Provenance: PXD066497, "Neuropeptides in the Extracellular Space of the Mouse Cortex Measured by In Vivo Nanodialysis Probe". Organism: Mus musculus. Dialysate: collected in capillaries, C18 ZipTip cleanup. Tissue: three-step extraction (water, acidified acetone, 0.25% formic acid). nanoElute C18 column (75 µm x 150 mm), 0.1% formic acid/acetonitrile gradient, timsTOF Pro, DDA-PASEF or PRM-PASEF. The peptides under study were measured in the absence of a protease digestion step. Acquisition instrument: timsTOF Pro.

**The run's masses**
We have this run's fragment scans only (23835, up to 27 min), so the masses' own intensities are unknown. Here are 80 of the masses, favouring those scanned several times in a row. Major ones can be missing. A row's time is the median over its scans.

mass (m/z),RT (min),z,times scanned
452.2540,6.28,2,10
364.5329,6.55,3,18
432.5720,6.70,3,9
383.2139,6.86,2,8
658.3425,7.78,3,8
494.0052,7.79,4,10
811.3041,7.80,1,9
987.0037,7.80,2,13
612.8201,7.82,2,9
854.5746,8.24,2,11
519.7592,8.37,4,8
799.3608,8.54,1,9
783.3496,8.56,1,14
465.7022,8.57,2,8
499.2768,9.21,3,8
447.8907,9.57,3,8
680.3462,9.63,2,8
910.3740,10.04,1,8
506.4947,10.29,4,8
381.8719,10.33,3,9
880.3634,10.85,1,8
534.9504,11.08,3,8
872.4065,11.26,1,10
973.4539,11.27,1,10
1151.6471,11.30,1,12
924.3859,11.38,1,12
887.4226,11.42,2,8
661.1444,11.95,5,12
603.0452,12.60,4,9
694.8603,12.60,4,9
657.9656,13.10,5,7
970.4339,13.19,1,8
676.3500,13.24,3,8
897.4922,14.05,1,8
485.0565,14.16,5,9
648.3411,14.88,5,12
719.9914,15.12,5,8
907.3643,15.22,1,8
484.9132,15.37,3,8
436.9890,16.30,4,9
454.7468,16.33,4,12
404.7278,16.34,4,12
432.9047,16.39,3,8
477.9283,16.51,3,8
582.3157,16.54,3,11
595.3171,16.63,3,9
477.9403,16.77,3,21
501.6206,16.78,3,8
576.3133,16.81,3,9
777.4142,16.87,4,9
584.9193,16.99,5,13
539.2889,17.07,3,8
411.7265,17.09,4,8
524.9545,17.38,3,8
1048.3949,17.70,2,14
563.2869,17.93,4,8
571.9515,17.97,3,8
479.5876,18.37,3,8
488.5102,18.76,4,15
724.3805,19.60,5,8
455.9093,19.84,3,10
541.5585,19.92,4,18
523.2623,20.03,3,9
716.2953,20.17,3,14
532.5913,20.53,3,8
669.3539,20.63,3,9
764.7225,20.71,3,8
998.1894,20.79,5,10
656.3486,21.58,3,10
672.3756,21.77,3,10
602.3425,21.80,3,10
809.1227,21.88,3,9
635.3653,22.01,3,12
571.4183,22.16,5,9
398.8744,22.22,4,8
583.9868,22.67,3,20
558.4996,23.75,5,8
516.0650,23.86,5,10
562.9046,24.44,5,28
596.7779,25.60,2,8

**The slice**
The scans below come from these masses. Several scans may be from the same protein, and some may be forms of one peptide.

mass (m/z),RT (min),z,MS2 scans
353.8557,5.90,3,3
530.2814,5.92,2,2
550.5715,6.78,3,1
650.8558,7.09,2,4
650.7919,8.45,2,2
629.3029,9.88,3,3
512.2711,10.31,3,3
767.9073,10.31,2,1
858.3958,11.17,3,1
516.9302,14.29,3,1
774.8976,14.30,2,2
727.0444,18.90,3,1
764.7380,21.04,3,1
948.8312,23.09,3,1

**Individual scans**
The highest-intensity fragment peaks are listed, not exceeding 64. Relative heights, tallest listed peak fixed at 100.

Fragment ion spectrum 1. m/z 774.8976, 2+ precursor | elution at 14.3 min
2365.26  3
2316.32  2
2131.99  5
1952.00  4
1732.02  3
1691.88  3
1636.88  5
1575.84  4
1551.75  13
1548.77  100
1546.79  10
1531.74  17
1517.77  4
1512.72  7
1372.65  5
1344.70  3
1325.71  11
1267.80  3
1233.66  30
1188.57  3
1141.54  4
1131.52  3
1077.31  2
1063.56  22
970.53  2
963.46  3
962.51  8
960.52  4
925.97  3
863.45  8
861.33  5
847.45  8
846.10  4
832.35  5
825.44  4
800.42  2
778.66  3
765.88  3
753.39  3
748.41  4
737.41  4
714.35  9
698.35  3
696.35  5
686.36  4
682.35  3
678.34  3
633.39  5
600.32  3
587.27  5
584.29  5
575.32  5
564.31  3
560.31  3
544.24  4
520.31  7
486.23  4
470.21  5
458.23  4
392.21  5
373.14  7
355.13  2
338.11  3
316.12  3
Peak labels:
392.21	y4
520.31	y5
633.39	y6
748.41	y7
863.45	y8
962.51	y9
1063.56	y10
1233.66	y12
316.12	b2
373.14	b3
486.23	b4
587.27	b5
1344.70	y13-H2O
355.13	b3-H2O
678.34	b12-NH3^2
458.23	a4
765.88	p-H2O^2
1548.77	p
Leading candidate: WEGLTVDDIKKSTG [99%]

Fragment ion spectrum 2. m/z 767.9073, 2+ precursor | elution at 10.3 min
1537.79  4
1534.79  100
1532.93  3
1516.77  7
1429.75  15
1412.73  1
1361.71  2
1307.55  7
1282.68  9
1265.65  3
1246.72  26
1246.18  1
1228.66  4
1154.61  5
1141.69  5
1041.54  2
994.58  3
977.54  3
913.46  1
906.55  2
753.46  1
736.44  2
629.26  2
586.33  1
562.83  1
Peak labels:
906.55	y7
1246.72	y10
629.26	b5
913.46	b7
1041.54	b8
1282.68	b10
1429.75	b11
1265.65	b10-NH3
1412.73	b11-NH3
1534.79	p
Leading candidate: (+42.01)-MDPKDRKKIQFS [99%]

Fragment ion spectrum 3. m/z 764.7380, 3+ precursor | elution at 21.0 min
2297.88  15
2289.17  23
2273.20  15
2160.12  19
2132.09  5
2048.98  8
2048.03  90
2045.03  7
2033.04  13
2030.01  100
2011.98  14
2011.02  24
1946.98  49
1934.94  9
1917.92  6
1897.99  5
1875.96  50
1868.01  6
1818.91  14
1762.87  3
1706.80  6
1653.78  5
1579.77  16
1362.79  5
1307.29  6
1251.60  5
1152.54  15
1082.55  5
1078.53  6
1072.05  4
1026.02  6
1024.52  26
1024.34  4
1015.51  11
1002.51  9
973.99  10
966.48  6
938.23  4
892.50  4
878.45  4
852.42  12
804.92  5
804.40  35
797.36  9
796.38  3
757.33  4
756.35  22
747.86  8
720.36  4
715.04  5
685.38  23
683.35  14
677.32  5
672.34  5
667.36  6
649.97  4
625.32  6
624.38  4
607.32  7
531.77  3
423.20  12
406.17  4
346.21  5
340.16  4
Peak labels:
685.38	y7
756.35	b6
1152.54	b10
1251.60	b11
747.86	b13^2
804.40	b14^2
1818.91	b16
1875.96	b17
1946.98	b18
973.99	b18^2
2048.03	b19
1024.52	b19^2
1897.99	y18-H2O
2045.03	y19-H2O
2030.01	b19-H2O
1015.51	b19-H2O^2
1072.05	b20-H2O^2
Leading candidate: TKFYTDPVEAVKDIPNGATLL [90%]

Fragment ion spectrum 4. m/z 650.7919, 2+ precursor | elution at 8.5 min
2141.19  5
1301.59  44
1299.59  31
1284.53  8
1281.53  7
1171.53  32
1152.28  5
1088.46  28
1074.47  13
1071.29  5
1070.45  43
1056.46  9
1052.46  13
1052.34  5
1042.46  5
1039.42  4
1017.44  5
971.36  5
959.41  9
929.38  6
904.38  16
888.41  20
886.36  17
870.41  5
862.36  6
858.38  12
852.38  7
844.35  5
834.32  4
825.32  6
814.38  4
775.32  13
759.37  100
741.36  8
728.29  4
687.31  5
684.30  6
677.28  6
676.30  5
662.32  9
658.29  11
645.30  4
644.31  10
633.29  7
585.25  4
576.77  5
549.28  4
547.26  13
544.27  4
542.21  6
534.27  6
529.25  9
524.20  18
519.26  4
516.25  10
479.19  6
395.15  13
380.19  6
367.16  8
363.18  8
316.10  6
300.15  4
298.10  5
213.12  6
Peak labels:
213.12	y2
300.15	y3
534.27	y5
662.32	y6
759.37	y7
380.19	y7^2
888.41	y8
1017.44	y9
1074.47	y10
1171.53	y11
542.21	b5
904.38	b8
1088.46	b10
516.25	y5-H2O
644.31	y6-H2O
645.30	y6-NH3
741.36	y7-H2O
870.41	y8-H2O
1056.46	y10-H2O
395.15	b4-H2O
524.20	b5-H2O
886.36	b8-H2O
1070.45	b10-H2O
363.18	int(PQH)
547.26	int(PQHPS)
Leading candidate: EPGEEPQHPSPP [99%]

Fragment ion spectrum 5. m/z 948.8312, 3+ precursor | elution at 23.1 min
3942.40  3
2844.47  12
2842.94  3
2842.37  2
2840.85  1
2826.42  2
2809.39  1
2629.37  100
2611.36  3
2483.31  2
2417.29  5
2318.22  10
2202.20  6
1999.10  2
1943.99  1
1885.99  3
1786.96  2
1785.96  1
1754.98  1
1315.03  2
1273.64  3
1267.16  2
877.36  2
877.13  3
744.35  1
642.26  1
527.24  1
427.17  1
Peak labels:
2629.37	y22
877.13	y22^3
1885.99	b16
1999.10	b17
2483.31	b21
2611.36	b22
2844.47	p
Leading candidate: QSSRTEITELRRSVQNLEIELQSQ [60%]

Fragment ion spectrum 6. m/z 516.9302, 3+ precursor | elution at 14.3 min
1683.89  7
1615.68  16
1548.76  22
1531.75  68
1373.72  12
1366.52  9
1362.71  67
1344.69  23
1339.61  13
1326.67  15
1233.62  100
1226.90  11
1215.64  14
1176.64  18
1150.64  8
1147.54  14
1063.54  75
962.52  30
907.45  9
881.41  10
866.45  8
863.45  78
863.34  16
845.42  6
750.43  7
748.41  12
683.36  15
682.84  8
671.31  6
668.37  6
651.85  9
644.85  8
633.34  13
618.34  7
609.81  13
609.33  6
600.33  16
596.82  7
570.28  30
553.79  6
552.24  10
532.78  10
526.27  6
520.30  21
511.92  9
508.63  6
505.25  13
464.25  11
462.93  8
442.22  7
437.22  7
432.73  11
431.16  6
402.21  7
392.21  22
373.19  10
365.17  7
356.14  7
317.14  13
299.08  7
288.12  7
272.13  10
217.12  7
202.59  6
The same neutral mass as scan 1, at another charge and at about the same time. Recurring here: scan 1's y4, y5, y7, y8, y9 and y10.
Peak labels:
392.21	y4
520.30	y5
748.41	y7
863.45	y8
962.52	y9
1063.54	y10
1176.64	y11
1362.71	y13
845.42	y8-H2O
1215.64	y12-H2O
1344.69	y13-H2O
570.28	b10-H2O^2
Leading candidate: WEGLTVDDIKKSTG [99%]

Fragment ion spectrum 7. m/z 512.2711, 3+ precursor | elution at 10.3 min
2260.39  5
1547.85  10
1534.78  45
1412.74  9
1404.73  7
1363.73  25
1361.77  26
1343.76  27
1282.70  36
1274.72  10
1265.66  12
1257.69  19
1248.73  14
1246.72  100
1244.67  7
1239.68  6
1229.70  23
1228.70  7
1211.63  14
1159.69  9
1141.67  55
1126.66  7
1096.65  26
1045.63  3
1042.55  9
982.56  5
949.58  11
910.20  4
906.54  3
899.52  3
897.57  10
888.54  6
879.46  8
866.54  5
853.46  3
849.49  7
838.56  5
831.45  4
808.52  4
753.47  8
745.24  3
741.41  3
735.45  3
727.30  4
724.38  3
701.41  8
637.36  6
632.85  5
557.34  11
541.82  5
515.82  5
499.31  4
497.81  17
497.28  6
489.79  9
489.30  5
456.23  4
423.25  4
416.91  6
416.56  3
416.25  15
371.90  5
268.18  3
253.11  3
The same neutral mass as scan 2, in a different charge state and at about the same time. Recurring here: that scan's b10, y7 and y10.
Peak labels:
906.54	y7
1246.72	y10
416.25	y10^3
1361.77	y11
1282.70	b10
888.54	y7-H2O
1228.70	y10-H2O
1229.70	y10-NH3
1343.76	y11-H2O
1265.66	b10-NH3
632.85	b10-H2O^2
1412.74	b11-NH3
497.28	int(PKDR)
753.47	int(PKDRKK)
Leading candidate: (+42.01)-MDPKDRKKIQFS [75%]

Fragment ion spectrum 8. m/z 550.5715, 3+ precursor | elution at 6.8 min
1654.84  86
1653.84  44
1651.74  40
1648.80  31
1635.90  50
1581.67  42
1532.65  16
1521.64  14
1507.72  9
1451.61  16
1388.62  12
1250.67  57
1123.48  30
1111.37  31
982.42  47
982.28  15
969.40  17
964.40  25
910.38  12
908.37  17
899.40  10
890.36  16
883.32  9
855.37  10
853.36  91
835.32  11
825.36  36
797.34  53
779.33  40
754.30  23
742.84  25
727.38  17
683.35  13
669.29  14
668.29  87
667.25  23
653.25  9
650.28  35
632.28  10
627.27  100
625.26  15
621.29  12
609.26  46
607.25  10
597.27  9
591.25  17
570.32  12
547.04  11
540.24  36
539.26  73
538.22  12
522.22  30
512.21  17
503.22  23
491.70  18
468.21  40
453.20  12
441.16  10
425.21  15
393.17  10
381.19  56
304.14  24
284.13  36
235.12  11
Peak labels:
381.19	y3
468.21	y4
539.26	y5
668.29	y6
797.34	y7
512.21	y9^2
453.20	b4
540.24	b5
627.27	b6
853.36	b8
982.42	b9
491.70	b9^2
650.28	y6-H2O
779.33	y7-H2O
908.37	y8-H2O
503.22	y9-H2O^2
1532.65	y14-H2O
522.22	b5-H2O
609.26	b6-H2O
964.40	b9-H2O
425.21	a4
825.36	a8
235.12	int(PH)
Leading candidate: VSEHSSPEEEASPHQ [99%]

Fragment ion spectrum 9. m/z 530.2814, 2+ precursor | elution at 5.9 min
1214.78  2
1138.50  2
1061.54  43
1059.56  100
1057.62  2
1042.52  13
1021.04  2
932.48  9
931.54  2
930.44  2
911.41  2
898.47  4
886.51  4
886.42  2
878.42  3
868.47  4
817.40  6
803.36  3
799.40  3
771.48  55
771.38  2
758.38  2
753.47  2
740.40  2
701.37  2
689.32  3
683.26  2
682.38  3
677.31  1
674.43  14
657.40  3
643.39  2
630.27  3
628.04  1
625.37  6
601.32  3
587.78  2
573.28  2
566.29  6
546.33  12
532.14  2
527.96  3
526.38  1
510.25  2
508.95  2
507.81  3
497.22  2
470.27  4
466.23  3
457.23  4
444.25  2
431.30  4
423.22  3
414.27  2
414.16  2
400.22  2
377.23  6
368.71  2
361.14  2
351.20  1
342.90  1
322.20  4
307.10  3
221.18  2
Peak labels:
431.30	y3
546.33	y4
674.43	y5
771.48	y6
886.51	y7
457.23	b7^2
657.40	y5-NH3
753.47	y6-H2O
377.23	y6-H2O^2
1059.56	p
Leading candidate: (+42.01)-MDPKDRKK [99%]

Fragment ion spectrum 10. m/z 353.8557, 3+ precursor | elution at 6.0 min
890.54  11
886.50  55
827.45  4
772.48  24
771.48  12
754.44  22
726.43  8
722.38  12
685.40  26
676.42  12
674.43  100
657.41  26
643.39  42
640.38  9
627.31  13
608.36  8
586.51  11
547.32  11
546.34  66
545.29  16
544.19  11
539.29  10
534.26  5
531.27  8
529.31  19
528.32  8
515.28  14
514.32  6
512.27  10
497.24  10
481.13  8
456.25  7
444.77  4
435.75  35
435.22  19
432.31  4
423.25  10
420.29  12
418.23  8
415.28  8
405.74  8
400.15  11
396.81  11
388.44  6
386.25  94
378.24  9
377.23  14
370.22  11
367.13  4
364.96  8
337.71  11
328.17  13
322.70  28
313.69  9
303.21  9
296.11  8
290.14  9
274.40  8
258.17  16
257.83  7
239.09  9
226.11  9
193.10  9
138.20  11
The same neutral mass as scan 9, in a different charge state and at about the same time. The peaks in common include that scan's y4, y5, y6 and y7.
Peak labels:
546.34	y4
674.43	y5
337.71	y5^2
771.48	y6
386.25	y6^2
886.50	y7
528.32	y4-H2O
529.31	y4-NH3
657.41	y5-NH3
Leading candidate: (+42.01)-MDPKDRKK [85%]

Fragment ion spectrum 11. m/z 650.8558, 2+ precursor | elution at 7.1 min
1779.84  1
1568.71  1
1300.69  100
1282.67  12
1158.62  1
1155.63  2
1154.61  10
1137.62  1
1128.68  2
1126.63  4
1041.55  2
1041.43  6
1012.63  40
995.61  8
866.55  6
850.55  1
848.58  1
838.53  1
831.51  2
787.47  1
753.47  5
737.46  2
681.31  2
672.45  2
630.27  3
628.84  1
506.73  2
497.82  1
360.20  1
Against scan 2, this peptide measures about 234.10 Da lighter. The peaks in common include scan 2's b8. Shifted by that mass: that scan's y7 to 672.45 (y5 here), y10 to 1012.63 (y8 here).
Peak labels:
672.45	y5
787.47	y6
1012.63	y8
1041.55	b8
995.61	y8-NH3
497.82	y8-H2O^2
1137.62	b9-NH3
753.47	int(PKDRKK)
Leading candidate: (+42.01)-MDPKDRKKIQ [90%]

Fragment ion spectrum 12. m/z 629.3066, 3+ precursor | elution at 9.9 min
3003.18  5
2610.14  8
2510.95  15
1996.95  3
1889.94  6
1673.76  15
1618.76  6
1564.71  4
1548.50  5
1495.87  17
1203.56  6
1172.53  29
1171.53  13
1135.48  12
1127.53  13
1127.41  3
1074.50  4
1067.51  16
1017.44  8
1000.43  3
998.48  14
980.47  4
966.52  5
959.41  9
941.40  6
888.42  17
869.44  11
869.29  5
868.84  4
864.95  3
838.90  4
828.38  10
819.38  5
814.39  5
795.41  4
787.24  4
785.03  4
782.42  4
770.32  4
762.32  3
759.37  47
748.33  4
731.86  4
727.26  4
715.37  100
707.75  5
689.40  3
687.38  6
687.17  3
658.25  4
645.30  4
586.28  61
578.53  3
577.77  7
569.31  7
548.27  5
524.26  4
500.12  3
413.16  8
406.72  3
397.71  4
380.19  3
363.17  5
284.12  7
Relative to scan 4, this peptide measures about 585.33 Da heavier. Recurring here: scan 4's y7, y7^2, y8, y9 and y11. Shifted by that mass: scan 4's b5 to 1127.53 (b11 here), b10 to 1673.76 (b16 here).
Peak labels:
759.37	y7
380.19	y7^2
888.42	y8
1017.44	y9
1074.50	y10
1171.53	y11
586.28	y11^2
715.37	b7
406.72	b8^2
869.44	b9
998.48	b10
1127.53	b11
1673.76	b16
645.30	y6-NH3
1000.43	y9-NH3
577.77	y11-NH3^2
569.31	b6-NH3
795.41	b8-NH3
397.71	b8-H2O^2
980.47	b10-H2O
828.38	b16-H2O^2
687.38	a7
284.12	int(EPG)
Leading candidate: GRATLSEPGEEPQHPSPP [90%]

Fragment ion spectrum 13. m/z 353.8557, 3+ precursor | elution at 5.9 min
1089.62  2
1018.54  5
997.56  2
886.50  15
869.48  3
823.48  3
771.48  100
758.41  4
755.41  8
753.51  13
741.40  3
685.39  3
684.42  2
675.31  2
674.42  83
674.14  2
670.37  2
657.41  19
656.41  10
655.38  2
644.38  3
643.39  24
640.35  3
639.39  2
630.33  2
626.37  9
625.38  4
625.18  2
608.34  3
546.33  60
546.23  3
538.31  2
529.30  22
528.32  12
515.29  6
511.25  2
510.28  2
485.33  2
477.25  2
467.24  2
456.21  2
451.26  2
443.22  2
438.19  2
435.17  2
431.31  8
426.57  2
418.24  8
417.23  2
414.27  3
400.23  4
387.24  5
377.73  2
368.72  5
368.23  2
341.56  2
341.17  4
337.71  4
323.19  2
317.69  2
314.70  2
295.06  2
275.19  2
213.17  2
Same precursor as scan 10 and at about the same time. The peaks in common include that scan's y4, y5, y5^2, y6 and y7.
Peak labels:
431.31	y3
546.33	y4
674.42	y5
337.71	y5^2
771.48	y6
886.50	y7
414.27	y3-NH3
528.32	y4-H2O
529.30	y4-NH3
656.41	y5-H2O
657.41	y5-NH3
377.73	y6-NH3^2
869.48	y7-NH3
400.23	int(KDR)
Leading candidate: (+42.01)-MDPKDRKK [95%]

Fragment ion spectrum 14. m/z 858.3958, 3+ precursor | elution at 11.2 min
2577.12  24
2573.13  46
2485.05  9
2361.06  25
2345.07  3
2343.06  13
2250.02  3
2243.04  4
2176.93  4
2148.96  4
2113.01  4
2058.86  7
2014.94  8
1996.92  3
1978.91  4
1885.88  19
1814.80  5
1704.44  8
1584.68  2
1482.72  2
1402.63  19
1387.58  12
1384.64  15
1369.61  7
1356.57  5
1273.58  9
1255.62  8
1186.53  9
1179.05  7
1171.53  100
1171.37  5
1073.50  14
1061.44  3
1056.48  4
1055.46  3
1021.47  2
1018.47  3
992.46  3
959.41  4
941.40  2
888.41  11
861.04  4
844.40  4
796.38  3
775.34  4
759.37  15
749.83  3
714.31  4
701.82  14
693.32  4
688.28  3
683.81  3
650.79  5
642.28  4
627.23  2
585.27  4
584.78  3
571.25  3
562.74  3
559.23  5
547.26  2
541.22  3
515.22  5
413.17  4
Compared with scan 12, the neutral mass is about 687.27 Da heavier. Shared peaks include scan 12's y7, y8 and y11. Shifted by that mass: scan 12's b7 to 1402.63 (b13 here), b11 to 1814.80 (b17 here), b16 to 2361.06 (b22 here).
Peak labels:
759.37	y7
888.41	y8
1171.53	y11
650.79	y12^2
1387.58	y13
1885.88	y18
2014.94	y19
1179.05	y22^2
559.23	b5
688.28	b6
1073.50	b10
1273.58	b12
1402.63	b13
701.82	b13^2
1814.80	b17
2176.93	b20
2361.06	b22
1056.48	y10-H2O
642.28	y12-NH3^2
1369.61	y13-H2O
1584.68	y15-NH3
1996.92	y19-H2O
541.22	b5-H2O
1055.46	b10-H2O
584.78	b11-H2O^2
585.27	b11-NH3^2
1384.64	b13-H2O
693.32	b13-NH3^2
2343.06	b22-H2O
2148.96	a20
Leading candidate: SEDQVEGRATLSEPGEEPQHPSPP [90%]

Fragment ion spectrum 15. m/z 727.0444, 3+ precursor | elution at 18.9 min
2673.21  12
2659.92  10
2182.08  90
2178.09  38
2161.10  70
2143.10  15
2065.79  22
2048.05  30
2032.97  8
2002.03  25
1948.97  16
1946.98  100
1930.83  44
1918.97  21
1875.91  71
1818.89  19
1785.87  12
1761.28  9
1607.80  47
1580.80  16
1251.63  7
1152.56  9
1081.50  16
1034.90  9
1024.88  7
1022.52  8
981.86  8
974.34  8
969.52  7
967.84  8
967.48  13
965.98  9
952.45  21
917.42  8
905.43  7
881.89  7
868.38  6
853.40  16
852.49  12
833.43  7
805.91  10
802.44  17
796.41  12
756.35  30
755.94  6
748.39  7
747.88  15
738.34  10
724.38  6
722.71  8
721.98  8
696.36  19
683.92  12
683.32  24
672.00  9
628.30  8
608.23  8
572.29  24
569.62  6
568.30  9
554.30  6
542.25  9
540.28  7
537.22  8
Relative to scan 3, this peptide measures about 113.08 Da lighter. Shared peaks include scan 3's b6, b10, b11, b13^2, b16, b18 and b19. Moved by the same mass: scan 3's y7 to 572.29 (y6 here).
Peak labels:
572.29	y6
540.28	b4
756.35	b6
853.40	b7
1081.50	b9
1152.56	b10
1251.63	b11
747.88	b13^2
1607.80	b14
1818.89	b16
1875.91	b17
1946.98	b18
2048.05	b19
554.30	y6-H2O
1785.87	y17-NH3
738.34	b6-H2O
1918.97	a18
Leading candidate: TKFYTDPVEAVKDIPNGATL [99%]

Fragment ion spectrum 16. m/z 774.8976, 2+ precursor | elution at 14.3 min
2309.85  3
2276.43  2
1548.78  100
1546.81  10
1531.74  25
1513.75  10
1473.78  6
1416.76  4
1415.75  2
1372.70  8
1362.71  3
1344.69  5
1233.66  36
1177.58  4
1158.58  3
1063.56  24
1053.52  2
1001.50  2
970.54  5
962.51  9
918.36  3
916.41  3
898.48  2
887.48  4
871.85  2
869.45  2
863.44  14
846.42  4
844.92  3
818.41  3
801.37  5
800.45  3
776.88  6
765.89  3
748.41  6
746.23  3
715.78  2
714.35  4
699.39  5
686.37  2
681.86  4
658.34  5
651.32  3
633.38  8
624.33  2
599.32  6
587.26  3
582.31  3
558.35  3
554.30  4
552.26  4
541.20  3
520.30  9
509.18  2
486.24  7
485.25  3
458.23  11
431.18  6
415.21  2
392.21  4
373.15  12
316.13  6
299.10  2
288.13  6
The same precursor as scan 1 and at about the same time. Shared peaks include scan 1's y4, y5, y6, y7, y8, y9, y10 and y12.
Peak labels:
392.21	y4
520.30	y5
633.38	y6
748.41	y7
863.44	y8
962.51	y9
1063.56	y10
1233.66	y12
1362.71	y13
681.86	y13^2
316.13	b2
373.15	b3
486.24	b4
801.37	b7
916.41	b8
1372.70	b12
1473.78	b13
846.42	y8-NH3
1344.69	y13-H2O
288.13	a2
458.23	a4
765.89	p-H2O^2
1548.78	p
Leading candidate: WEGLTVDDIKKSTG [99%]

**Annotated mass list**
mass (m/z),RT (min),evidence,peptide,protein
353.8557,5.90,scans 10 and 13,(+42.01)-MDPKDRKK,Ppp1r1b
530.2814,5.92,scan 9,(+42.01)-MDPKDRKK,Ppp1r1b
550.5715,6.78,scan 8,VSEHSSPEEEASPHQ,Ppp1r1b
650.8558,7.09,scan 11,(+42.01)-MDPKDRKKIQ,Ppp1r1b
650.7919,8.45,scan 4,EPGEEPQHPSPP,Ppp1r1b
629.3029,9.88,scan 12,GRATLSEPGEEPQHPSPP,Ppp1r1b
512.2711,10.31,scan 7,(+42.01)-MDPKDRKKIQFS (uncertain),"Ppp1r1b, if the peptide is right"
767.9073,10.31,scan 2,(+42.01)-MDPKDRKKIQFS,Ppp1r1b
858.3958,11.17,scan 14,SEDQVEGRATLSEPGEEPQHPSPP,Ppp1r1b
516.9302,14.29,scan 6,WEGLTVDDIKKSTG,Oxct1
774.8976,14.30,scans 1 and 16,WEGLTVDDIKKSTG,Oxct1
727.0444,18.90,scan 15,TKFYTDPVEAVKDIPNGATL,Oxct1
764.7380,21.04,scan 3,TKFYTDPVEAVKDIPNGATLL,Oxct1
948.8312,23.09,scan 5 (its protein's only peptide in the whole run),QSSRTEITELRRSVQNLEIELQSQ (uncertain),"Krt42 (or a close relative), if the peptide is right (rests on one peptide)"

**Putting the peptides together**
- Scans 1, 3, 6, 15 and 16: 3 peptides of Succinyl-CoA:3-ketoacid coenzyme A transferase 1, mitochondrial (Oxct1, Q9D0K2). These scans cover residues 40-60 and 490-503 of its 520 residues.
- Scans 2, 4, 8, 9, 10, 11, 12, 13 and 14: 7 peptides of Protein phosphatase 1 regulatory subunit 1B (Ppp1r1b, Q60829). These scans cover residues 1-12, 41-55 and 171-194 of its 194 residues. Scan 7 may belong here too.